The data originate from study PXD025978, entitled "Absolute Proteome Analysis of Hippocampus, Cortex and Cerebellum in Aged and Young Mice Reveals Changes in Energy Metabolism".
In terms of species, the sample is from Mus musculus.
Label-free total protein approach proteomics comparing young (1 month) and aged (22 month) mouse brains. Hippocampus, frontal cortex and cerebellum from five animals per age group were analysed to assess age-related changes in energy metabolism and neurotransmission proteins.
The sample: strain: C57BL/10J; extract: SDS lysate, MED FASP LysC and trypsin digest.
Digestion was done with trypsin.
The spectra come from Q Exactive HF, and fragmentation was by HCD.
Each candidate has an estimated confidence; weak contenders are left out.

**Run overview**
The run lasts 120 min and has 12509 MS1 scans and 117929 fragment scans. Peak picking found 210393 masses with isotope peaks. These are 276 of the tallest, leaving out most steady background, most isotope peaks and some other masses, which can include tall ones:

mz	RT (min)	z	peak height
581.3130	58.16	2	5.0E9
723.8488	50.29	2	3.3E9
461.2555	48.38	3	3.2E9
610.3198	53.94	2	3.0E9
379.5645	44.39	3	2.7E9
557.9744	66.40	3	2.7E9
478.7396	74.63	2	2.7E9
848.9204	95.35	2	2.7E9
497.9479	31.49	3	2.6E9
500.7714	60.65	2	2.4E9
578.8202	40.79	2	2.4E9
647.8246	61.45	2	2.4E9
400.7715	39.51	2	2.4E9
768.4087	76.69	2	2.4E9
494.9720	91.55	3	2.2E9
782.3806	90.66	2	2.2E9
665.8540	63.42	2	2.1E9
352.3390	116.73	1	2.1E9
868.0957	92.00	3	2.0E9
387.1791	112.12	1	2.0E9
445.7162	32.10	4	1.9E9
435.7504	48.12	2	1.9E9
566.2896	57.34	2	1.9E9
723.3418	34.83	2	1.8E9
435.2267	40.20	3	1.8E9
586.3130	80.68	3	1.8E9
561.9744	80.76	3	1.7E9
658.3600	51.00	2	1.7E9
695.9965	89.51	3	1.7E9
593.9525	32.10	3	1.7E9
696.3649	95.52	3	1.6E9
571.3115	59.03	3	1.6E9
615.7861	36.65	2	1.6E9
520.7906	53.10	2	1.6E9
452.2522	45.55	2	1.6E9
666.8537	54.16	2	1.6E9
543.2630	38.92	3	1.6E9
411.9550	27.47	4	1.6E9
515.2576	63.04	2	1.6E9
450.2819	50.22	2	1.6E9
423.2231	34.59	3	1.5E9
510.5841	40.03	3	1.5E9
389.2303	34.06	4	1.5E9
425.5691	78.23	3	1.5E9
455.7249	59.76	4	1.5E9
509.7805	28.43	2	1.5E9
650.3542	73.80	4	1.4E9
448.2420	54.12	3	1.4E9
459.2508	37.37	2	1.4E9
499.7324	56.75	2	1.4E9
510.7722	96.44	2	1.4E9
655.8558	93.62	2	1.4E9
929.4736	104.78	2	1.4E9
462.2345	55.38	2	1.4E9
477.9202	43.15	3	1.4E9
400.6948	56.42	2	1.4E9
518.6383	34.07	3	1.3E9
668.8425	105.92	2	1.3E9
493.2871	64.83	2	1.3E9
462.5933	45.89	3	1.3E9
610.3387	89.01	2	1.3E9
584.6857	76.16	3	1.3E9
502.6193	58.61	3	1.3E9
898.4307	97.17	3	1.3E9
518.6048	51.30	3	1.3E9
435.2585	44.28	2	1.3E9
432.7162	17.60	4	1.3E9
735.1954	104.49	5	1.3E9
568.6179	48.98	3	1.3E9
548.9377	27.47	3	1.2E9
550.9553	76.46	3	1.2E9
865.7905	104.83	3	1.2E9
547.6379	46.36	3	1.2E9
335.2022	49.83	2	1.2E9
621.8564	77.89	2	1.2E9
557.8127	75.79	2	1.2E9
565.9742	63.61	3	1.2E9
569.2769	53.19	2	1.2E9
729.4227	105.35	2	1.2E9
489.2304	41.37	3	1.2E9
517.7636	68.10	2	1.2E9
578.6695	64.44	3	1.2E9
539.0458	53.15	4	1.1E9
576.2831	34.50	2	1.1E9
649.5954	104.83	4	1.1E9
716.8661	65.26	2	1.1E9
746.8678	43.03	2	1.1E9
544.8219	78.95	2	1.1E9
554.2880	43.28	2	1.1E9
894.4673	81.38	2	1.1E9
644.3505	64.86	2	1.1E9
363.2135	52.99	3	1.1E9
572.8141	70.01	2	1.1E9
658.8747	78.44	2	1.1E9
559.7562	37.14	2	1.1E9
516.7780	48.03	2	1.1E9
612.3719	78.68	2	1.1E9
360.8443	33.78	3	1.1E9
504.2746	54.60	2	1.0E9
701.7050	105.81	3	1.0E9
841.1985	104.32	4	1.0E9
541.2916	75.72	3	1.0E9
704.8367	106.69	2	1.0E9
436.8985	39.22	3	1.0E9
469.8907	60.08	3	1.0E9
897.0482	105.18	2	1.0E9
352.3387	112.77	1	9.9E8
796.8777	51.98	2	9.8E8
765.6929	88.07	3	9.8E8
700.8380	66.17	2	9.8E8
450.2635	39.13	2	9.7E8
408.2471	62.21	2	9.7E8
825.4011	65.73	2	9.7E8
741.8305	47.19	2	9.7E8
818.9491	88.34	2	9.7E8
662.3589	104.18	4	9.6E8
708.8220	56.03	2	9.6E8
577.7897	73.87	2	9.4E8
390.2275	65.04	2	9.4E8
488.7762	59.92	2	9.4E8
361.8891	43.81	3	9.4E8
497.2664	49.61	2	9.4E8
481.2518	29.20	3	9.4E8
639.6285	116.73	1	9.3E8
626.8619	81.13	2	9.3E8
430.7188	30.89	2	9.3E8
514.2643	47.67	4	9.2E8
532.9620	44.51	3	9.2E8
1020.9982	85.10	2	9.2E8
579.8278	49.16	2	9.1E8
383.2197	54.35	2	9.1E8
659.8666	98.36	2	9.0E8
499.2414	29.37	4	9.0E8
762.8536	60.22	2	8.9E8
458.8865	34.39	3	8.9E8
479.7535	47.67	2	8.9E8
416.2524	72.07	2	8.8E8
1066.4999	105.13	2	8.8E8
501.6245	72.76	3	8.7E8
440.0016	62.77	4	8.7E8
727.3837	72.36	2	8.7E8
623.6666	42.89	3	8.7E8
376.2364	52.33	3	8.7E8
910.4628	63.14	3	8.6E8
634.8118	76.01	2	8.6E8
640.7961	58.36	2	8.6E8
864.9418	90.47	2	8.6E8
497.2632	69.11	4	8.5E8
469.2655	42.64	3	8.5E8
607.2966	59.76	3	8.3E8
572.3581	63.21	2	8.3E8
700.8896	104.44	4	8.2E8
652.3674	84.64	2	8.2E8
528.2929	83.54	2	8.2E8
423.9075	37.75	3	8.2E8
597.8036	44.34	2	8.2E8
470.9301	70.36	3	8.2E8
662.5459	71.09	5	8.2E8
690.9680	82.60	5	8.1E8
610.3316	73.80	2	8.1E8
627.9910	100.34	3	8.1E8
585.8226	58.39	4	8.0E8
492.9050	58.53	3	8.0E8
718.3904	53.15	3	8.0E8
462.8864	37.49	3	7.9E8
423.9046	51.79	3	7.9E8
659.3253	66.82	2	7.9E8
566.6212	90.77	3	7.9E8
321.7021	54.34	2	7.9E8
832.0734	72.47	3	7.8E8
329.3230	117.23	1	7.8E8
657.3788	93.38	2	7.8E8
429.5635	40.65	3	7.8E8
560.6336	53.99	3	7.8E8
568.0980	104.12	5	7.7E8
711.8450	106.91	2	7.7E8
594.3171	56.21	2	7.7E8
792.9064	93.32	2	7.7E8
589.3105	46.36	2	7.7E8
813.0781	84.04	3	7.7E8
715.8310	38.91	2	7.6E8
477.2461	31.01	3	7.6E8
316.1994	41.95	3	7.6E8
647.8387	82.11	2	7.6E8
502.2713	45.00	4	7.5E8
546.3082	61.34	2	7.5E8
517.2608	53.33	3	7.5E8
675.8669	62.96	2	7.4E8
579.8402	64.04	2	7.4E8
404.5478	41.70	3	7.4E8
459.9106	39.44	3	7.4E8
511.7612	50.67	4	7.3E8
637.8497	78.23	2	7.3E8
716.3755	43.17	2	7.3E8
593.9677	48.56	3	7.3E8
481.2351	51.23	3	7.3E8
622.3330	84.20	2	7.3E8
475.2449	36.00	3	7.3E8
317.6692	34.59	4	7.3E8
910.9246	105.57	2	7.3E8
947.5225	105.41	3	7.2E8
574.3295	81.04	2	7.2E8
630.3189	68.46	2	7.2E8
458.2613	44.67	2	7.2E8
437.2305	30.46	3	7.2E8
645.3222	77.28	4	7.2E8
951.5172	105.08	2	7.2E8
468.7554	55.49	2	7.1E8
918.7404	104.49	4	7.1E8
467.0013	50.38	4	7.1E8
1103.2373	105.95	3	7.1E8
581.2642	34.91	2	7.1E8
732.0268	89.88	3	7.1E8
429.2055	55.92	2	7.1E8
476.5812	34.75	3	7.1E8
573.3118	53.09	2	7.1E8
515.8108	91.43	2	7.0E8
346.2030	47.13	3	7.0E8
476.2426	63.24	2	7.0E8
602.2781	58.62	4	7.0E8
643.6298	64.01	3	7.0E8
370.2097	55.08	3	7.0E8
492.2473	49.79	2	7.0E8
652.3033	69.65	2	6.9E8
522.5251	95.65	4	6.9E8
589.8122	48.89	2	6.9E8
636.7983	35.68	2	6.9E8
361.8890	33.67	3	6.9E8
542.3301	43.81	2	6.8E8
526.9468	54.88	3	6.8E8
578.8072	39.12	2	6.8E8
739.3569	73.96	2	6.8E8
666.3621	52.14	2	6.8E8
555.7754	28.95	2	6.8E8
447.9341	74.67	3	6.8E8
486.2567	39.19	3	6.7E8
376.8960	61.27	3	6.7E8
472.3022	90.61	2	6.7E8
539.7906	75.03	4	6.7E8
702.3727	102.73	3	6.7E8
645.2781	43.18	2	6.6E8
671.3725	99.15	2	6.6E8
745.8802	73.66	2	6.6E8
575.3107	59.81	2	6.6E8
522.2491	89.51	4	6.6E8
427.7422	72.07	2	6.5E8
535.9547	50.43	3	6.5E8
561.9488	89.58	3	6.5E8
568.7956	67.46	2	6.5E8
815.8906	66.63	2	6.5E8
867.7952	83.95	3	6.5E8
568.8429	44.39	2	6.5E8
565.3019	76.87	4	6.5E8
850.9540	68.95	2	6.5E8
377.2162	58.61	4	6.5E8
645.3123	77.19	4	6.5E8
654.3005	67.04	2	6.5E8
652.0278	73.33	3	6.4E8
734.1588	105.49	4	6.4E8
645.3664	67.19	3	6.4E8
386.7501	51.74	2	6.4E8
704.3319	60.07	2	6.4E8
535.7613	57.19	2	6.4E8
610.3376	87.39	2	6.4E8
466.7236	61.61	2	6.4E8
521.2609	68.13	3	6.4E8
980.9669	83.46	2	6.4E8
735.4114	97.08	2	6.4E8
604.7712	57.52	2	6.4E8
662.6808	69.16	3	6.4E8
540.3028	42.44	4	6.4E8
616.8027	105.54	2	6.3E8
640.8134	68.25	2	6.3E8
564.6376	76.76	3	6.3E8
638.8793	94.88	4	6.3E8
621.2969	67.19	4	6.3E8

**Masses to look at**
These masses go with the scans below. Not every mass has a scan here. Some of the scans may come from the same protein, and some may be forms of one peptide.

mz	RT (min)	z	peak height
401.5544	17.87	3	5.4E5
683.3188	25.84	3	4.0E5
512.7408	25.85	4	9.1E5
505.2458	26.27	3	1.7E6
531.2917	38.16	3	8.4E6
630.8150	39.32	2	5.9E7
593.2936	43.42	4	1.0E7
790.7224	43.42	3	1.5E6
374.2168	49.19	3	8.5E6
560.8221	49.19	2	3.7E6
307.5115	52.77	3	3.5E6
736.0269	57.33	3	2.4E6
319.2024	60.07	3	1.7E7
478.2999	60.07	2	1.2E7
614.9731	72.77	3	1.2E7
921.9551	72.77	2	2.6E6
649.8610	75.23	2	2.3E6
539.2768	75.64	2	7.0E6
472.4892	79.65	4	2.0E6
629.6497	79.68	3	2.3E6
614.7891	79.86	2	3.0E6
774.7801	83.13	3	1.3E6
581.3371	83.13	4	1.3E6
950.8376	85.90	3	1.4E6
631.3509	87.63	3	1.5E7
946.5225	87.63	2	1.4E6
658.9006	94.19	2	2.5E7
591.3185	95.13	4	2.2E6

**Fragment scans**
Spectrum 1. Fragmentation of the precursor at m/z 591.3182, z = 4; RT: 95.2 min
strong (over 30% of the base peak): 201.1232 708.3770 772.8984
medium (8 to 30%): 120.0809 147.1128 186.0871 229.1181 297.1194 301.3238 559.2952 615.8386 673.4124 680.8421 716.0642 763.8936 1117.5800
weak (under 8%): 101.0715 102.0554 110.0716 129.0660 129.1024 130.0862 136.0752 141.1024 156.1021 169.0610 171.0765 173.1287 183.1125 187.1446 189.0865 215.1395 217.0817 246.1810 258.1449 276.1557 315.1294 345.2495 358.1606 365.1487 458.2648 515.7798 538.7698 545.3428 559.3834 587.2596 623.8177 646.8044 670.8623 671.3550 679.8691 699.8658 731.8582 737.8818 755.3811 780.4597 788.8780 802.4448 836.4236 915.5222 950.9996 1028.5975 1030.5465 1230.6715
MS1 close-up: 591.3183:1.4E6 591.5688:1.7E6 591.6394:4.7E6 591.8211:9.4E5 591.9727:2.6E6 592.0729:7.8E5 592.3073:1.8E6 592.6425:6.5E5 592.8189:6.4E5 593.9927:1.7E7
Peptide call: TDPRSMN[Deamidated]SRVFIGNLNTLVVK (good)
Assignments:
- 147.1128: y1
- 716.0642: y19+++
- 120.0809: Imm-F
- 129.1024: y1-H2O
- 130.0862: y1-NH3
- 246.1810: y2
- 788.8780: b14++
- 189.0865: a2
- 217.0817: b2
- 559.3834: y5
- 173.1287: y3++
- 646.8044: b11++
- 731.8582: b13++
- 780.4597: y14++
- 836.4236: b15-H2O++
- 345.2495: y3

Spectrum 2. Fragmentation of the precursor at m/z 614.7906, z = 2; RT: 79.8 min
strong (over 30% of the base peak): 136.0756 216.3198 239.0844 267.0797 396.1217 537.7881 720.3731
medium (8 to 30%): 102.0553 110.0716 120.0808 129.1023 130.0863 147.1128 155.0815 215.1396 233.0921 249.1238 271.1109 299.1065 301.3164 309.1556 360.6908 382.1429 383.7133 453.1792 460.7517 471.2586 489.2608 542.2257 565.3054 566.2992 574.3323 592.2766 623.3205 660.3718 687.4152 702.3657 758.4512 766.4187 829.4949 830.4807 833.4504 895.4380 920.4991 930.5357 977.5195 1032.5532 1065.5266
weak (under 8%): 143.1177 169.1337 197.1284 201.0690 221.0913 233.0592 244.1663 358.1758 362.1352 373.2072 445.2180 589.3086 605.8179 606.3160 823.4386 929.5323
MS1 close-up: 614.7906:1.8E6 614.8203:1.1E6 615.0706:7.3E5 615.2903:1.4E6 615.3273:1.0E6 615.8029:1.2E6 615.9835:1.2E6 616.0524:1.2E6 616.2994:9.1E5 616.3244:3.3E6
Peptide call: YCELPPYLCK (firm)
Assignments:
- 720.3731: y6
- 136.0756: Imm-Y
- 267.0797: b2
- 239.0844: a2
- 396.1217: b3
- 129.1023: y1-H2O
- 147.1128: y1
- 623.3205: y5
- 102.0553: Imm-E
- 130.0863: y1-NH3
- 471.2586: int. LPPY
- 833.4504: y7
- 360.6908: y6++
- 233.0921: y2-NH3
- 358.1758: int. PPY

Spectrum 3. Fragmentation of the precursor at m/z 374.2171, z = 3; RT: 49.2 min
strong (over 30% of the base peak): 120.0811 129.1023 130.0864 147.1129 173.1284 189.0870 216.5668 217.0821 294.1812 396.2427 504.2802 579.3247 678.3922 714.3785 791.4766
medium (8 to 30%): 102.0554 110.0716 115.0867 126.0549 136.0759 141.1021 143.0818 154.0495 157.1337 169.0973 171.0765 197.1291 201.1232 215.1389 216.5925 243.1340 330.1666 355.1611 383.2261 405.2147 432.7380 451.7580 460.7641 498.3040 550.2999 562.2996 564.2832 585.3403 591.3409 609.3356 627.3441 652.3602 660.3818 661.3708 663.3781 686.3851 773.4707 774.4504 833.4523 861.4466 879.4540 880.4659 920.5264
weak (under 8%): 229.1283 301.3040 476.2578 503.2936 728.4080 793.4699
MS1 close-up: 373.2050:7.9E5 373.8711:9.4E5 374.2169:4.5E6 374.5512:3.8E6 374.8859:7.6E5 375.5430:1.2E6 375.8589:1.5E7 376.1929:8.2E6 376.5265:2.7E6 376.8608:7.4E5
Peptide call: LSEIVREFK (firm)
Assignments:
- 217.0821: int. SE
- 129.1023: y1-H2O
- 791.4766: y6
- 189.0870: int. SE-CO
- 678.3922: y5
- 147.1129: y1
- 504.2802: y8++
- 120.0811: Imm-F
- 130.0864: y1-NH3
- 294.1812: y2
- 173.1284: a2
- 396.2427: y6++
- 579.3247: y4
- 451.7580: y7-H2O++
- 215.1389: int. EI-CO
- 460.7641: y7++
- 201.1232: b2
- 774.4504: y6-NH3
- 661.3708: y5-NH3
- 102.0554: Imm-E
- 330.1666: b3
- 498.3040: int. EIVR
- 773.4707: y6-H2O
- 660.3818: y5-H2O
- 405.2147: y3-H2O
- 920.5264: y7
- 243.1340: int. EI
- 562.2996: y4-NH3

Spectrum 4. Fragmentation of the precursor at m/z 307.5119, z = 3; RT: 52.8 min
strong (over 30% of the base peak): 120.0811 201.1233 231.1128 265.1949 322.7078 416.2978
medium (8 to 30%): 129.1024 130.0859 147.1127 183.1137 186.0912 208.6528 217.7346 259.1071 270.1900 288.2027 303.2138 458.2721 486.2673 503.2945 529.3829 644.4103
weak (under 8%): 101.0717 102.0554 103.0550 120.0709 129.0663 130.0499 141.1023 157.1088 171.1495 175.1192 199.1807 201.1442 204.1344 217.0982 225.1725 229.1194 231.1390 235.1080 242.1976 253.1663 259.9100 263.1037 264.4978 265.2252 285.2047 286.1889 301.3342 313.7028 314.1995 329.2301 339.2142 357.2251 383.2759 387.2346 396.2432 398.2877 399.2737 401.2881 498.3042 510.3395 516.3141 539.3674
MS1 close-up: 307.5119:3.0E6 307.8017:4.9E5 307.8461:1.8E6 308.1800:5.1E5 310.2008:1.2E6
Peptide call: EFDLLRK (firm)
Assignments:
- 120.0811: Imm-F
- 416.2978: y3
- 201.1233: int. DL-CO
- 265.1949: y4++
- 322.7078: y5++
- 303.2138: y2
- 529.3829: y4
- 644.4103: y5
- 147.1127: y1
- 208.6528: y3++
- 129.1024: y1-H2O
- 130.0859: y1-NH3
- 259.1071: b2-H2O
- 102.0554: a1
- 399.2737: y3-NH3
- 263.1037: int. FD
- 229.1194: int. DL
- 264.4978: y6+++
- 396.2432: y6++
- 313.7028: y5-H2O++
- 498.3042: int. DLLR
- 235.1080: int. FD-CO
- 286.1889: y2-NH3
- 398.2877: y3-H2O
- 387.2346: y6-H2O++
- 285.2047: y2-H2O
- 383.2759: int. LLR

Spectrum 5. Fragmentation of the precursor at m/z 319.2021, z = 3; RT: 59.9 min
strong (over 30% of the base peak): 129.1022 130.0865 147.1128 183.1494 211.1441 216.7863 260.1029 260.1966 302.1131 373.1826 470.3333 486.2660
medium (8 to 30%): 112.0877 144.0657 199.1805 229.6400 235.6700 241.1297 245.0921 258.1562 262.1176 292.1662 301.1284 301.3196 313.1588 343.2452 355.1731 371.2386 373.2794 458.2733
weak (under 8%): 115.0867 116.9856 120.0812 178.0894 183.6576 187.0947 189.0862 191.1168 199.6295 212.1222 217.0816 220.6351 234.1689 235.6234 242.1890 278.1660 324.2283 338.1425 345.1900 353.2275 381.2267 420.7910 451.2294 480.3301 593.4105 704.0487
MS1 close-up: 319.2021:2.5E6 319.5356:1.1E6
Peptide call: DTRIPLLK (firm)
Assignments:
- 373.1826: b3
- 147.1128: y1
- 260.1966: y2
- 211.1441: int. IP
- 129.1022: y1-H2O
- 486.2660: b4
- 470.3333: y4
- 183.1494: int. IP-CO
- 130.0865: y1-NH3
- 373.2794: y3
- 235.6700: y4++
- 458.2733: a4
- 112.0877: Imm-R-NH3
- 355.1731: b3-H2O
- 371.2386: int. TRI
- 258.1562: int. TR
- 292.1662: b5++
- 187.0947: b3++
- 324.2283: int. IPL
- 480.3301: int. RIPL
- 217.0816: b2
- 420.7910: y7++
- 189.0862: a2
- 353.2275: int. TRI-H2O
- 345.1900: a3
- 178.0894: b3-H2O++

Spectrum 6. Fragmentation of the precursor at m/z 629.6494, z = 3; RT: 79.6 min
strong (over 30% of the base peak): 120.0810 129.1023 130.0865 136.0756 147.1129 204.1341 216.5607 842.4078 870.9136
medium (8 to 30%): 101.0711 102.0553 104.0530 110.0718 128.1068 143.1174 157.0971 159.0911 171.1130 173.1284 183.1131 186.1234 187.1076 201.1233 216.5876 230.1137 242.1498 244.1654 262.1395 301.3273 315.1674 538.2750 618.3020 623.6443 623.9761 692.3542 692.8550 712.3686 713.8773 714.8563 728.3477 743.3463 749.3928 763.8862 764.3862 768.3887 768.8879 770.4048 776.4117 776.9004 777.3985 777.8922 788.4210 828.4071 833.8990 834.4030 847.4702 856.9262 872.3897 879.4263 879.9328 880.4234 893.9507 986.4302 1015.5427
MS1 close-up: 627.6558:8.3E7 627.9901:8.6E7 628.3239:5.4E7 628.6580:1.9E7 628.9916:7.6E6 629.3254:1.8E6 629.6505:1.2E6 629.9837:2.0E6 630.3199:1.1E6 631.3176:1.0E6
Peptide call: WGRDDIENIAREVEGK (firm)
Assignments:
- 842.4078: b14++
- 129.1023: y1-H2O
- 204.1341: y2
- 147.1129: y1
- 130.0865: y1-NH3
- 870.9136: b15++
- 777.8922: b13++
- 986.4302: b8
- 623.9761: p-NH3+++
- 102.0553: Imm-E
- 728.3477: b12++
- 186.1234: y2-H2O
- 872.3897: b7
- 159.0911: Imm-W
- 788.4210: y7
- 623.6443: p-H2O+++
- 768.8879: b13-H2O++
- 834.4030: b14-NH3++ M+1
- 1015.5427: y9
- 833.8990: b14-NH3++
- 743.3463: b6
- 187.1076: y2-NH3
- 315.1674: y3-H2O

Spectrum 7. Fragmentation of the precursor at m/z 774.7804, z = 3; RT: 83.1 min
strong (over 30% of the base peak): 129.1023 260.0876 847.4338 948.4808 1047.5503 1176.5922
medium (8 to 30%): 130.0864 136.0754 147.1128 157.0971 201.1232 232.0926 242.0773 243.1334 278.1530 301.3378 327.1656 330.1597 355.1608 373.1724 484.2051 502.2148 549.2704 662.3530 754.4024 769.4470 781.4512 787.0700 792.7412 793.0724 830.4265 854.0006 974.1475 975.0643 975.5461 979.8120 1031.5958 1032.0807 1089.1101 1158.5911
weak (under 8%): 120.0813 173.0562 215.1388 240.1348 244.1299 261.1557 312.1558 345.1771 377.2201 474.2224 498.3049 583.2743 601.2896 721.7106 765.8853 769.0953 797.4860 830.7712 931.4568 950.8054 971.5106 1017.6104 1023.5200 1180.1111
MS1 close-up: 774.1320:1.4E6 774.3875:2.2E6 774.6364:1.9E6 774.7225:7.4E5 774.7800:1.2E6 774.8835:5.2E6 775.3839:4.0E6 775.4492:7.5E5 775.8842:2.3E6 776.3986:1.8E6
Peptide call: LRLDSIVIQQGRLVDQNLNK (good)
Assignments:
- 129.1023: y1-H2O
- 147.1128: y1
- 854.0006: b15++
- 130.0864: y1-NH3
- 975.0643: b17++
- 1031.5958: b18++
- 830.4265: y7
- 261.1557: y2
- 769.0953: p-NH3+++
- 244.1299: y2-NH3
- 797.4860: b7
- 498.3049: b4

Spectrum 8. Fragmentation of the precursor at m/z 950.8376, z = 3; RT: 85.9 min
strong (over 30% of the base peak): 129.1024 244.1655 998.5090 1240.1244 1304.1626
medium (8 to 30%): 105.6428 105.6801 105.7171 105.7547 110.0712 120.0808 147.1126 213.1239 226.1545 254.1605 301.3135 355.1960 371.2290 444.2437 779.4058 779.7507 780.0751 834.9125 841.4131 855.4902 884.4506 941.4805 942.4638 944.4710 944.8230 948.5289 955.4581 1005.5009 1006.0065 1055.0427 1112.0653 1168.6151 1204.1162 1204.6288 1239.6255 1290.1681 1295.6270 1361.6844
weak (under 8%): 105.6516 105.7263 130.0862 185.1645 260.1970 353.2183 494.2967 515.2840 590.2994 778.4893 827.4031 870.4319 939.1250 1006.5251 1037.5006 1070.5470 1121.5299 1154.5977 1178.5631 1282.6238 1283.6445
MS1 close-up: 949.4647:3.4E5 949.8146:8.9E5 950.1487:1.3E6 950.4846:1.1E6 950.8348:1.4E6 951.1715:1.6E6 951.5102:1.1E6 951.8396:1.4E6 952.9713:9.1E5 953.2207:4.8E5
Peptide call: NARAAVAGEDGRMIAGQVLDINLAAEPK (good)
Assignments:
- 244.1655: y2
- 1304.1626: b26++
- 998.5090: b20++
- 129.1024: y1-H2O
- 1240.1244: b25++ M+1
- 955.4581: b10
- 948.5289: y18++
- 1239.6255: b25++
- 147.1126: y1
- 944.8230: p-H2O+++
- 226.1545: y2-H2O
- 355.1960: y3-H2O
- 884.4506: b18++
- 1112.0653: b22++
- 1168.6151: b23++
- 834.9125: b17++
- 444.2437: y4
- 855.4902: y8
- 1204.1162: b24++
- 1055.0427: b21++
- 130.0862: y1-NH3
- 515.2840: y5
- 1070.5470: y20++

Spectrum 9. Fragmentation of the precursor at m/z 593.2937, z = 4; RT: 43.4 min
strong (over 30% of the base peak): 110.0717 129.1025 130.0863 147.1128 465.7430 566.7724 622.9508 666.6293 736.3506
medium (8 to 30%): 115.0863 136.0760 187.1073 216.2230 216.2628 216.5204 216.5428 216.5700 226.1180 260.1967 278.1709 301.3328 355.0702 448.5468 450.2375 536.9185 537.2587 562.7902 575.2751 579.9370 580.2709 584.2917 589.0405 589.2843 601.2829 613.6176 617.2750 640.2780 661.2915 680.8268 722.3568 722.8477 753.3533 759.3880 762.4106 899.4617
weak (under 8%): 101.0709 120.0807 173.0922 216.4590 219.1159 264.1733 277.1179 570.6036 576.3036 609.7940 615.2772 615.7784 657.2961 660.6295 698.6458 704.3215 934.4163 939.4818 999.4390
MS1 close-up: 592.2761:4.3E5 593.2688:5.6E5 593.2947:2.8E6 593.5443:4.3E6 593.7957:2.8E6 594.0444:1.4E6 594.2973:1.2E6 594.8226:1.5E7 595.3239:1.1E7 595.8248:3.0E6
Peptide call: LRREPYDSDNPQHEEMLLK (firm)
Assignments:
- 622.9508: b15+++
- 147.1128: y1
- 566.7724: b9++
- 666.6293: b16+++
- 110.0717: Imm-H
- 130.0863: y1-NH3
- 129.1025: y1-H2O
- 736.3506: b12++
- 465.7430: b7++
- 580.2709: b14+++ M+1
- 899.4617: y7
- 589.0405: p-NH3++++
- 579.9370: b14+++
- 260.1967: y2
- 762.4106: y6
- 450.2375: y7++
- 136.0760: Imm-Y
- 562.7902: y9++
- 278.1709: b4++
- 536.9185: b13+++
- 226.1180: int. PQ
- 448.5468: b11+++
- 615.7784: b10-NH3++ M+1
- 999.4390: b16++
- 615.2772: b10-NH3++
- 704.3215: b17+++
- 101.0709: Imm-Q

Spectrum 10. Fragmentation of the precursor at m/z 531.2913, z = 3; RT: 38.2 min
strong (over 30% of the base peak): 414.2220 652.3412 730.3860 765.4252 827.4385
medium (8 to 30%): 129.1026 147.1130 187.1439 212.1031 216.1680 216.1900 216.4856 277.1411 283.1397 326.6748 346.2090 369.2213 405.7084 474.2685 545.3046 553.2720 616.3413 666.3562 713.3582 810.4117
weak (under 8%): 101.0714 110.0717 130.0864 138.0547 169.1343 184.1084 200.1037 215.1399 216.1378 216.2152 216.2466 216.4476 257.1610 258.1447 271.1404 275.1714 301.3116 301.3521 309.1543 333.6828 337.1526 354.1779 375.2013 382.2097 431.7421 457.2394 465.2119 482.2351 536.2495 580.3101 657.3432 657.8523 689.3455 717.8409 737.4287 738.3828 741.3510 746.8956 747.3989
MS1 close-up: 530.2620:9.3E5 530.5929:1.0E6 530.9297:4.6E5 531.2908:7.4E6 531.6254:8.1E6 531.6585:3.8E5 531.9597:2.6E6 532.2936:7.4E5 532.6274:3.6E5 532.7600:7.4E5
Peptide call: VPRSPDLPNAAQAQK (firm)
Assignments:
- 652.3412: b6
- 765.4252: b7
- 414.2220: y8++
- 730.3860: y7
- 827.4385: y8
- 616.3413: y6
- 666.3562: int. PRSPDL
- 553.2720: int. PRSPD
- 212.1031: int. PN
- 545.3046: y5
- 147.1130: y1
- 129.1026: y1-H2O
- 474.2685: y4
- 346.2090: y3
- 405.7084: y8-NH3++
- 326.6748: b6++
- 810.4117: y8-NH3
- 283.1397: int. PNA
- 713.3582: y7-NH3
- 457.2394: y4-NH3
- 737.4287: a7
- 747.3989: y14++ M+1
- 258.1447: y2-NH3
- 101.0714: Imm-Q
- 130.0864: y1-NH3
- 275.1714: y2
- 200.1037: int. AQ
- 354.1779: int. PNAA
- 169.1343: a2
- 482.2351: int. PNAAQ
- 184.1084: int. PN-CO
- 746.8956: y14++
- 271.1404: int. AAQ
- 257.1610: y2-H2O
- 738.3828: y14-NH3++
- 431.7421: b8++

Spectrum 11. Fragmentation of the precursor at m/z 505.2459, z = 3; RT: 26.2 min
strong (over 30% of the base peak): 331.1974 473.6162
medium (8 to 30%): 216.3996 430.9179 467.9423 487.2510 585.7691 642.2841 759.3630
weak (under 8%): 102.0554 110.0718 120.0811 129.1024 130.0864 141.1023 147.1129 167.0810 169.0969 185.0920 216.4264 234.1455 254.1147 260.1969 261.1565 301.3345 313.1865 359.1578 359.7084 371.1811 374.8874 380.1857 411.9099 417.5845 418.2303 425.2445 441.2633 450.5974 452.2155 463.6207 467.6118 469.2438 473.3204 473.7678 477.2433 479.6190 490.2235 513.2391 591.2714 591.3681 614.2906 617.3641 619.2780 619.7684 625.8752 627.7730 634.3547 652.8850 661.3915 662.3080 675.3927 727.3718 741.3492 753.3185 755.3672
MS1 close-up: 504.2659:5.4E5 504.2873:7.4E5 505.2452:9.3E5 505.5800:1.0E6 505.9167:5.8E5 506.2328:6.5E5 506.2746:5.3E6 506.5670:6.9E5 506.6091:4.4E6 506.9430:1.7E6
Peptide call: GRSPDELPATGGDGGK (firm)
Assignments:
- 642.2841: b6
- 759.3630: y9
- 129.1024: y1-H2O
- 147.1129: y1
- 755.3672: b7
- 380.1857: y9++
- 591.2714: y7
- 662.3080: y8
- 513.2391: b5
- 490.2235: y6
- 130.0864: y1-NH3
- 261.1565: y3
- 371.1811: y9-H2O++
- 727.3718: a7
- 614.2906: a6
- 359.1578: y4-NH3
- 741.3492: y9-H2O
- 102.0554: Imm-E

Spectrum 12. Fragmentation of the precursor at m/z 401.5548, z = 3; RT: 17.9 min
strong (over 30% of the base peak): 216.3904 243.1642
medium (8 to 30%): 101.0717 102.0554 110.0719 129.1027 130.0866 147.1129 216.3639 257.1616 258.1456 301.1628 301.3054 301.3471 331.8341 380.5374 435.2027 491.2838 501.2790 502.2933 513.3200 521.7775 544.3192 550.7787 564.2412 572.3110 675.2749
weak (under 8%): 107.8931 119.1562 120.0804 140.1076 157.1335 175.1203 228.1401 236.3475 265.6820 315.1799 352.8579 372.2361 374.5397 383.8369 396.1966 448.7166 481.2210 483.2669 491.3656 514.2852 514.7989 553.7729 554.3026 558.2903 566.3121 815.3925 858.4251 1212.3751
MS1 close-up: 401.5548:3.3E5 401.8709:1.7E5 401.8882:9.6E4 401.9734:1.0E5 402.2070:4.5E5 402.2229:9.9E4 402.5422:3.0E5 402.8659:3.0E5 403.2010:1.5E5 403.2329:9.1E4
Peptide call: ASRVSAENLQK (firm)
Assignments:
- 129.1027: y1-H2O
- 147.1129: y1
- 102.0554: Imm-E
- 572.3110: b6
- 130.0866: y1-NH3
- 544.3192: a6
- 257.1616: y2-H2O
- 502.2933: y4
- 258.1456: y2-NH3
- 101.0717: Imm-Q
- 501.2790: b5
- 514.2852: y9-NH3++
- 566.3121: y10++
- 815.3925: b8
- 315.1799: b3
- 483.2669: b5-H2O
- 554.3026: b6-H2O

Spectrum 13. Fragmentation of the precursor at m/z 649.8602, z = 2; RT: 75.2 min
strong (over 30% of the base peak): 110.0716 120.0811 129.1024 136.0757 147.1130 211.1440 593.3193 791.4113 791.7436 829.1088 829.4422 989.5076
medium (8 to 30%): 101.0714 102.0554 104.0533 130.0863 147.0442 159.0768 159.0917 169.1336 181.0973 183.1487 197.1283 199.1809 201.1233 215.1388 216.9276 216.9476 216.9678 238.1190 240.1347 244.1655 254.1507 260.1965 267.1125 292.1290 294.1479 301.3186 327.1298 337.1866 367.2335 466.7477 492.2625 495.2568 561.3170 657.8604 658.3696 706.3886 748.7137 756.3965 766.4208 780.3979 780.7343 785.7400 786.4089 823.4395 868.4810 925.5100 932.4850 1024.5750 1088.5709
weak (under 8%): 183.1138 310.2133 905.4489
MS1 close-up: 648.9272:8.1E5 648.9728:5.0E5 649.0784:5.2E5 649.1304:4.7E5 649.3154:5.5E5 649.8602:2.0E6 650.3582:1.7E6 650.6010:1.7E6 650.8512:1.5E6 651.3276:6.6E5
Peptide call: no reliable match

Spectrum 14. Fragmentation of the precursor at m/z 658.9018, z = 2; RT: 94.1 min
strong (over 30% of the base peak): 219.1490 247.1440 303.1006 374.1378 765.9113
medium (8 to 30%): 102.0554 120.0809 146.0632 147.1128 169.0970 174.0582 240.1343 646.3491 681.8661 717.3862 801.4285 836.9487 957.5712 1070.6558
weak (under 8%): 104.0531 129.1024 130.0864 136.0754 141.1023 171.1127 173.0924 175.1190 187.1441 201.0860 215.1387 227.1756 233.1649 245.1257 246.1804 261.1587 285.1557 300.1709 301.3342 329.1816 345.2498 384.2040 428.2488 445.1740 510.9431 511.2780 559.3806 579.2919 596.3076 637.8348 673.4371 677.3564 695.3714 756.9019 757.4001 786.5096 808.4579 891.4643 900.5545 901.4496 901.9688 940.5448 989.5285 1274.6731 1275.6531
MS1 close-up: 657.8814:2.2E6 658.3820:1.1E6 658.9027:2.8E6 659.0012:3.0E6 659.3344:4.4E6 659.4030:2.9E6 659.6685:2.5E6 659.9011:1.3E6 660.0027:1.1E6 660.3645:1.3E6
Against scan 1, this peptide measures about 1045.45 Da lighter. Shared peaks include that scan's y1, y2, y3 and y5.
Peptide call: VFIGNLNTLVVK (firm)
Assignments:
- 219.1490: a2
- 247.1440: b2
- 120.0809: Imm-F
- 957.5712: y9
- 1070.6558: y10
- 147.1128: y1
- 129.1024: y1-H2O
- 130.0864: y1-NH3
- 900.5545: y8
- 246.1804: y2
- 786.5096: y7
- 345.2498: y3
- 559.3806: y5
- 285.1557: int. IGN
- 329.1816: int. LNT
- 940.5448: y9-NH3
- 428.2488: int. NTLV

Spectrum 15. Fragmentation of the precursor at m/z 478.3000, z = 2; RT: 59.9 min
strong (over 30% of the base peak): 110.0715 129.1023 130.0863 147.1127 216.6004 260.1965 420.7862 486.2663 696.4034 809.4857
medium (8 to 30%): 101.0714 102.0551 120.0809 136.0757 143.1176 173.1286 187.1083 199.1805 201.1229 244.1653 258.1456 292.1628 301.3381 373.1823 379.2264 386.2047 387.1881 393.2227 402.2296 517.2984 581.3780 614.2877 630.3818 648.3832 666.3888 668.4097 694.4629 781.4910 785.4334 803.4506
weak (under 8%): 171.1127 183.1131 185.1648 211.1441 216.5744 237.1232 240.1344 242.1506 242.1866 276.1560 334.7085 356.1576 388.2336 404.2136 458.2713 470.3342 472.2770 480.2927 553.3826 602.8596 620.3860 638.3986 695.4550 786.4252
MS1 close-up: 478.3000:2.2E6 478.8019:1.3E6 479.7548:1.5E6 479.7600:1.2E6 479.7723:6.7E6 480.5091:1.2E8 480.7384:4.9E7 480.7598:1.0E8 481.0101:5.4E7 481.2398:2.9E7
The same neutral mass as scan 5, in a different charge state and at about the same time. Recurring here: scan 5's b3, b4, b5++, y1, y2, y4 and y7++.
Peptide call: DTRIPLLK (firm)
Assignments:
- 147.1127: y1
- 129.1023: y1-H2O
- 696.4034: b6
- 130.0863: y1-NH3
- 420.7862: y7++
- 809.4857: b7
- 486.2663: b4
- 260.1965: y2
- 668.4097: a6
- 781.4910: a7
- 292.1628: b5++
- 373.1823: b3
- 242.1866: y2-H2O
- 458.2713: a4
- 356.1576: b3-NH3
- 470.3342: y4

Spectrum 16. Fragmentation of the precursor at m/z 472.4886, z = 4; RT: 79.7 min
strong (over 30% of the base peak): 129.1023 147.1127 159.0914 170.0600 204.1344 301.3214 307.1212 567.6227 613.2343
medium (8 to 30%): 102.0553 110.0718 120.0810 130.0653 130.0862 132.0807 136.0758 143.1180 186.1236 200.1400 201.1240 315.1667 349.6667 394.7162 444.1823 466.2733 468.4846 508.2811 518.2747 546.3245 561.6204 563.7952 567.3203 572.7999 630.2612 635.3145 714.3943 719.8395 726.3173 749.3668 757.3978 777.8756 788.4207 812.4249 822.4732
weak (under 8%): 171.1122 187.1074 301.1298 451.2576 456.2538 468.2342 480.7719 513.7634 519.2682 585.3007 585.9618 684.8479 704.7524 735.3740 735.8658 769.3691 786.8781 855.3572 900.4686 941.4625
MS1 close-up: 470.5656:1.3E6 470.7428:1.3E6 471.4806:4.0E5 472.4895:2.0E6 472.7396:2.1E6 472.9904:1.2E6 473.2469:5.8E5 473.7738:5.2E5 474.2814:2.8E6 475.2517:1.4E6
Same neutral mass as scan 6, in a different charge state and at about the same time. The peaks in common include that scan's y1, y2 and y7.
Peptide call: WGRDDIENIAREVEGK (firm)
Assignments:
- 567.6227: y15+++
- 204.1344: y2
- 129.1023: y1-H2O
- 159.0914: Imm-W
- 613.2343: b5-NH3
- 147.1127: y1
- 307.1212: b5-NH3++
- 130.0862: y1-NH3
- 102.0553: Imm-E
- 508.2811: y9++
- 572.7999: y10++
- 630.2612: b5
- 444.1823: int. GRDD
- 394.7162: y7++
- 186.1236: y2-H2O
- 726.3173: b6-NH3
- 468.4846: p-NH3++++ M+1
- 788.4207: y7
- 563.7952: y10-H2O++
- 315.1667: y3-H2O
- 719.8395: b12-NH3++
- 468.2342: p-NH3++++
- 855.3572: b7-NH3
- 187.1074: y2-NH3
- 769.3691: b13-NH3++
- 451.2576: y8++
- 456.2538: int. AREV

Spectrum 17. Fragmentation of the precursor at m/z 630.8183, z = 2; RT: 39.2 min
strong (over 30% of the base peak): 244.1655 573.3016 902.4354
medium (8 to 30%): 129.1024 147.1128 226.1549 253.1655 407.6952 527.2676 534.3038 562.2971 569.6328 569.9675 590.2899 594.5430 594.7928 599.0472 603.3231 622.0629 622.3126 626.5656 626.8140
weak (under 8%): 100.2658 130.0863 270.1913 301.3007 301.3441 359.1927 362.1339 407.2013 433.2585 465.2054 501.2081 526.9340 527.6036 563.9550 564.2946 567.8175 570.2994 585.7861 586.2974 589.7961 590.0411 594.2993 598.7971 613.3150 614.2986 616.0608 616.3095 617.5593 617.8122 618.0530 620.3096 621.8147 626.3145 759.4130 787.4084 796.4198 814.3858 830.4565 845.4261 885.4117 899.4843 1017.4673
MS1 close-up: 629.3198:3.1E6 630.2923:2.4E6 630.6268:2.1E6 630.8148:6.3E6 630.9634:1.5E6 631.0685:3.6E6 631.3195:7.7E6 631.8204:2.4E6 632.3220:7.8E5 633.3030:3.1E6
Peptide call: no confident match

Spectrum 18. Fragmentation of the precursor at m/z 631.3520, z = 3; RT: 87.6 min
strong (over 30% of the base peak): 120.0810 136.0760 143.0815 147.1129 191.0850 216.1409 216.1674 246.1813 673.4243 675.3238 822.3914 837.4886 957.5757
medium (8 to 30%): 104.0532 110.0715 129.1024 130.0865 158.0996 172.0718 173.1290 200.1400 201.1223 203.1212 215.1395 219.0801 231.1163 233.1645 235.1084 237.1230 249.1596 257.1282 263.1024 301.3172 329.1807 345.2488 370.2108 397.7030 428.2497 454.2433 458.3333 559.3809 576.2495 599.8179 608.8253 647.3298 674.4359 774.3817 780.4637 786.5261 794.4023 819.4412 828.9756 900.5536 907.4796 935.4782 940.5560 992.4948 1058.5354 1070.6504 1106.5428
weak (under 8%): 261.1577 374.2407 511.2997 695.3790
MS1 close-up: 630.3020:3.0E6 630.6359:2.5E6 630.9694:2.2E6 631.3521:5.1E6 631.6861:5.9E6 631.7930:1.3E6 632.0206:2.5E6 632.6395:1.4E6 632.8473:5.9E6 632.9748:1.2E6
Against scan 14, the neutral mass is about 575.25 Da heavier. The peaks in common include scan 14's y1, y2, y3, y5, y8, y9 and y10. Moved by the same mass: that scan's b2 to 822.3914 (b7 here).
Peptide call: SMNSRVFIGNLNTLVVK (firm)
Assignments:
- 120.0810: Imm-F
- 191.0850: a2
- 822.3914: b7
- 837.4886: y15++
- 673.4243: y6
- 957.5757: y9
- 147.1129: y1
- 675.3238: b6
- 246.1813: y2
- 828.9756: y15-NH3++
- 219.0801: b2
- 1106.5428: b10
- 129.1024: y1-H2O
- 559.3809: y5
- 130.0865: y1-NH3
- 345.2488: y3
- 935.4782: b8
- 576.2495: b5
- 992.4948: b9
- 104.0532: Imm-M
- 900.5536: y8
- 940.5560: y9-NH3
- 794.4023: a7
- 458.3333: y4
- 428.2497: int. NTLV
- 172.0718: int. GN
- 907.4796: a8
- 329.1807: int. LNT
- 780.4637: y14++
- 647.3298: a6
- 1070.6504: y10
- 173.1290: y3++
- 233.1645: int. FI-CO
- 215.1395: int. TL
- 261.1577: int. FI

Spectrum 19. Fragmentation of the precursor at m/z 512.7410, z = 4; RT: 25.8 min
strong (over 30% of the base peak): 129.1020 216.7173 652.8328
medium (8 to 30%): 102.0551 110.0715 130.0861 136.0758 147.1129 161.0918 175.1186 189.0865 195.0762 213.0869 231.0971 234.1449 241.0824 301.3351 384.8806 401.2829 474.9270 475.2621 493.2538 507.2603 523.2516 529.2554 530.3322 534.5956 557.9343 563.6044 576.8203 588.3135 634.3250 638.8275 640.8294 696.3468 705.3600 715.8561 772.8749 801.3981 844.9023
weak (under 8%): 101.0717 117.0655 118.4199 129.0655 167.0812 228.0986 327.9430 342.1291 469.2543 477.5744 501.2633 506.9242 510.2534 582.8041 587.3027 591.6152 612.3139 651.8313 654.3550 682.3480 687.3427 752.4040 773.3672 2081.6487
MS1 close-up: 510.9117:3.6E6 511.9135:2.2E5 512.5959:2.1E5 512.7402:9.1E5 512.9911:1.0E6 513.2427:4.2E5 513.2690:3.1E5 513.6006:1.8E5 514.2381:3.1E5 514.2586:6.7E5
Peptide call: EETSGNYDSRNQHEIIR (firm)
Assignments:
- 576.8203: y9++
- 801.3981: y13++
- 634.3250: y10++
- 715.8561: y11++
- 530.3322: y4
- 110.0715: Imm-H
- 844.9023: y14++
- 563.6044: y14+++
- 534.5956: y13+++
- 231.0971: a2
- 241.0824: b2-H2O
- 136.0758: Imm-Y
- 384.8806: y9+++
- 175.1186: y1
- 102.0551: a1
- 772.8749: y12++
- 401.2829: y3
- 101.0717: Imm-Q
- 342.1291: b3-H2O
- 477.5744: y11+++

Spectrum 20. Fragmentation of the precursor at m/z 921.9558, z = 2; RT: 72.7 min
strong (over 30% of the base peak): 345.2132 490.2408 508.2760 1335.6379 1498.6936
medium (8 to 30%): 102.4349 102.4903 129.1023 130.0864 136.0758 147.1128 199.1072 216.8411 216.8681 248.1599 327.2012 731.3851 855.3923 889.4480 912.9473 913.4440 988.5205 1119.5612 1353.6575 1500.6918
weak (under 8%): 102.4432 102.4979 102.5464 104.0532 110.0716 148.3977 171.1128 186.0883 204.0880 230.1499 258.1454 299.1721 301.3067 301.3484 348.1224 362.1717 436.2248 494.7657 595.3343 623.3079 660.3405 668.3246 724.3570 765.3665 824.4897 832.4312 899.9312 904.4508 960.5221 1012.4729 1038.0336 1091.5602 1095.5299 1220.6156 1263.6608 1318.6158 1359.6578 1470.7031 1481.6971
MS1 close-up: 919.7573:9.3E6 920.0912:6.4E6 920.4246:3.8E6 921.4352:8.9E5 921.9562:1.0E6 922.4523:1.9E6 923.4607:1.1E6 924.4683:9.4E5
Peptide call: RAFDLGATGVMTDYPTK (firm)
Assignments:
- 345.2132: y3
- 1335.6379: b13
- 508.2760: y4
- 490.2408: b4
- 1498.6936: b14
- 913.4440: p-NH3++
- 147.1128: y1
- 136.0758: Imm-Y
- 988.5205: b10
- 129.1023: y1-H2O
- 912.9473: p-H2O++
- 199.1072: int. PT
- 248.1599: y2
- 327.2012: y3-H2O
- 889.4480: b9
- 1353.6575: y13
- 130.0864: y1-NH3
- 1119.5612: b11
- 731.3851: b7
- 855.3923: y7
- 171.1128: int. LG
- 832.4312: b8
- 1318.6158: b13-NH3
- 436.2248: b9-H2O++
- 1470.7031: a14
- 623.3079: y5
- 960.5221: a10
- 494.7657: b10++
- 1220.6156: b12
- 258.1454: int. TGV
- 348.1224: int. MTD
- 724.3570: y6
- 362.1717: int. YPT
- 668.3246: b13++
- 104.0532: Imm-M
- 230.1499: y2-H2O
- 1091.5602: a11
- 660.3405: b6

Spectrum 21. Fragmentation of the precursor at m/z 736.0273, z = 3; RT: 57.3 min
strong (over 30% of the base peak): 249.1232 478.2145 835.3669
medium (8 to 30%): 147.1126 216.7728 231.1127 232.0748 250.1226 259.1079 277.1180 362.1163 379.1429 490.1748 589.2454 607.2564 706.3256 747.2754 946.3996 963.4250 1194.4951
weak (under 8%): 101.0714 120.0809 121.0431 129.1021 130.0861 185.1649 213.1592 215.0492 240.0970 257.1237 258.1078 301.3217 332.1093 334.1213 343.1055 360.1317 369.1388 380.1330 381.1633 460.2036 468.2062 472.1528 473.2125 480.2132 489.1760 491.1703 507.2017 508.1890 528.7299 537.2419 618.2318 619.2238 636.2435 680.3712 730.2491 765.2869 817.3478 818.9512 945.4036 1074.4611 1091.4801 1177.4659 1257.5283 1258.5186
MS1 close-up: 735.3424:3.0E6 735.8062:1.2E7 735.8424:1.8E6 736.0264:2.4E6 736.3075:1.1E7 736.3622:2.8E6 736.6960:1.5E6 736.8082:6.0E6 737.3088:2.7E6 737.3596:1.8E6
Peptide call: no confident match
Several fragments fit a peptide of similar m/z: EFCQQEVEPMCK, 2+, precursor 735.81. Ions: y1 147.1126, y2 250.1226, b2 277.1180, y3 381.1633, y4 478.2145, b4 508.1890, y5 607.2564, b5 636.2435, y6 706.3256, b6 765.2869, y7 835.3669, y8 963.4250, y9 1091.4801, y10 1194.4951

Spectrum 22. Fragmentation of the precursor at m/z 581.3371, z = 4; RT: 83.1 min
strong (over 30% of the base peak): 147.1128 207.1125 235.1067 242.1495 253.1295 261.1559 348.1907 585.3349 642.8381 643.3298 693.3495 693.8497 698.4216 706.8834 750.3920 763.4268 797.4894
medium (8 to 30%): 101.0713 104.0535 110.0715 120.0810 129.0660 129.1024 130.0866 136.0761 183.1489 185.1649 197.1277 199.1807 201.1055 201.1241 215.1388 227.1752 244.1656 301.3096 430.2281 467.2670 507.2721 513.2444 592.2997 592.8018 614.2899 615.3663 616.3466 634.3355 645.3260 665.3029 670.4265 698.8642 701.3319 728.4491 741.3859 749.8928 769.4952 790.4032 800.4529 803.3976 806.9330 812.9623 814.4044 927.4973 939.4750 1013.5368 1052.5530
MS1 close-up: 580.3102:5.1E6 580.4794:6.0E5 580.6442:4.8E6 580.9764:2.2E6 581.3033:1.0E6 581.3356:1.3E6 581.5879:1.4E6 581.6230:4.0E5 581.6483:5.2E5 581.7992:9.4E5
Same neutral mass as scan 7, in a different charge state and at about the same time. Recurring here: that scan's b7, y1 and y2.
Peptide call: LRLDSIVIQQGRLVDQNLNK (good)
Assignments:
- 698.4216: b6
- 797.4894: b7
- 706.8834: y12++
- 585.3349: b5
- 763.4268: y13++
- 261.1559: y2
- 147.1128: y1
- 129.1024: y1-H2O
- 634.3355: y11-NH3++
- 812.9623: y14++
- 101.0713: Imm-Q
- 769.4952: a7
- 670.4265: a6
- 616.3466: y5
- 130.0866: y1-NH3

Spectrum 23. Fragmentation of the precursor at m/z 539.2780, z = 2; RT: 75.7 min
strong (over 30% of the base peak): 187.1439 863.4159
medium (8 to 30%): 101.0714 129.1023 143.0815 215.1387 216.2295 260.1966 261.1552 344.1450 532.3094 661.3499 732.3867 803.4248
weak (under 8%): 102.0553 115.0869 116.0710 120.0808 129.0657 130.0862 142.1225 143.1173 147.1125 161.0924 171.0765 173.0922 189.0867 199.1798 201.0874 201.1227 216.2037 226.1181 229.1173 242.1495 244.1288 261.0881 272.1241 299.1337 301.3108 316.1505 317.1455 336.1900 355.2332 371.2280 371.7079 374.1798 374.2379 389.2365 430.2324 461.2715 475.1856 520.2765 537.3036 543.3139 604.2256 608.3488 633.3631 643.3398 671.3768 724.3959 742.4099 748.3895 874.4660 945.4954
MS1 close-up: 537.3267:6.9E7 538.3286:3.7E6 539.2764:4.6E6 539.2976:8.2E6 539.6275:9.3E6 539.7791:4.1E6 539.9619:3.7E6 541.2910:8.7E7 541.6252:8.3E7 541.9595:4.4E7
Peptide call: TIDDIMELK (firm)
Assignments:
- 187.1439: a2
- 863.4159: y7
- 344.1450: int. IDD
- 215.1387: b2
- 129.1023: y1-H2O
- 260.1966: y2
- 147.1125: y1
- 520.2765: y4
- 633.3631: y5
- 475.1856: int. DDIM
- 748.3895: y6
- 371.2280: y3-H2O
- 389.2365: y3
- 102.0553: Imm-E
- 130.0862: y1-NH3
Likely also present: STQLLQAAAAEASLNK, 3+, precursor 539.29. Ions: b2 189.0867, y2 261.1552, b3 317.1455, y3 374.2379, b4 430.2324, y4 461.2715, y5 532.3094, b5 543.3139, y6 661.3499, y7 732.3867, b7 742.4099, y8 803.4248, y9 874.4660, y10 945.4954

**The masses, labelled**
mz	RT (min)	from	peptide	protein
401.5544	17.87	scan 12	ASRVSAENLQK	Diaph1
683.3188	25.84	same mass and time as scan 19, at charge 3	EETSGNYDSRNQHEIIR	Diaph1
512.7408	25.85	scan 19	EETSGNYDSRNQHEIIR	Diaph1
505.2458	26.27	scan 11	GRSPDELPATGGDGGK	Diaph1
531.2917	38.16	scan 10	VPRSPDLPNAAQAQK	Smarca5
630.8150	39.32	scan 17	unlabelled	-
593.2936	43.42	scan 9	LRREPYDSDNPQHEEMLLK	Elmod1
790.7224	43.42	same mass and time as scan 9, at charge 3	LRREPYDSDNPQHEEMLLK	Elmod1
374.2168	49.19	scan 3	LSEIVREFK	Smarca5 (or a close relative)
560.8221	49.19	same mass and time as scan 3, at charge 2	LSEIVREFK	Smarca5 (or a close relative)
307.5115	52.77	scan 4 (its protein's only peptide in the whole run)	EFDLLRK	Kctd6 (rests on one peptide)
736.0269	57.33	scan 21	unlabelled	-
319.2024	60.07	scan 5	DTRIPLLK	Gdpd1
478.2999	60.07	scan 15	DTRIPLLK	Gdpd1
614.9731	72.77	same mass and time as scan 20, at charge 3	RAFDLGATGVMTDYPTK	Gdpd1
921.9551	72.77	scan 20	RAFDLGATGVMTDYPTK	Gdpd1
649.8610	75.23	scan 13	unlabelled	-
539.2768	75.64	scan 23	TIDDIMELK	Elmod1
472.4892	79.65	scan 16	WGRDDIENIAREVEGK	Smarca5
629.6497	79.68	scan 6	WGRDDIENIAREVEGK	Smarca5
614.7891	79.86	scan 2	YCELPPYLCK	Gdpd1
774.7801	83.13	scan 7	LRLDSIVIQQGRLVDQNLNK	Smarca5
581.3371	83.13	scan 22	LRLDSIVIQQGRLVDQNLNK	Smarca5
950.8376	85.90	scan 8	NARAAVAGEDGRMIAGQVLDINLAAEPK	Hnrnpc
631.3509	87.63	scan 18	SMNSRVFIGNLNTLVVK	Hnrnpc
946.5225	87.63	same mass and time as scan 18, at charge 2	SMNSRVFIGNLNTLVVK	Hnrnpc
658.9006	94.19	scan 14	VFIGNLNTLVVK	Hnrnpc
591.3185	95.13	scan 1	TDPRSMN[Deamidated]SRVFIGNLNTLVVK	Hnrnpc

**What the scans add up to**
- Scans 1, 8, 14 and 18: 4 peptides of Heterogeneous nuclear ribonucleoproteins C1/C2 (Hnrnpc, Q9Z204). These scans cover residues 9-29 and 62-89 of its 313 residues.
- Scans 2, 5, 15 and 20: 3 peptides of Lysophospholipase D GDPD1 (Gdpd1, Q9CRY7). These scans cover residues 106-115, 130-137 and 288-304 of its 314 residues.
- Scans 3, 6, 7, 10, 16 and 22: 4 peptides of SWI/SNF-related matrix-associated actin-dependent regulator of chromatin subfamily A member 5 (Smarca5, Q91ZW3). These scans cover residues 319-327, 624-643, 799-813 and 859-874 of its 1051 residues. 1 of the peptides could also come from a close relative.
- Scans 9 and 23: 2 peptides of ELMO domain-containing protein 1 (Elmod1, Q3V1U8). These scans cover residues 80-88 and 122-140 of its 326 residues.
- Scans 11, 12 and 19: 3 peptides of Protein diaphanous homolog 1 (Diaph1, O08808). These scans cover residues 20-35, 194-210 and 1030-1040 of its 1255 residues.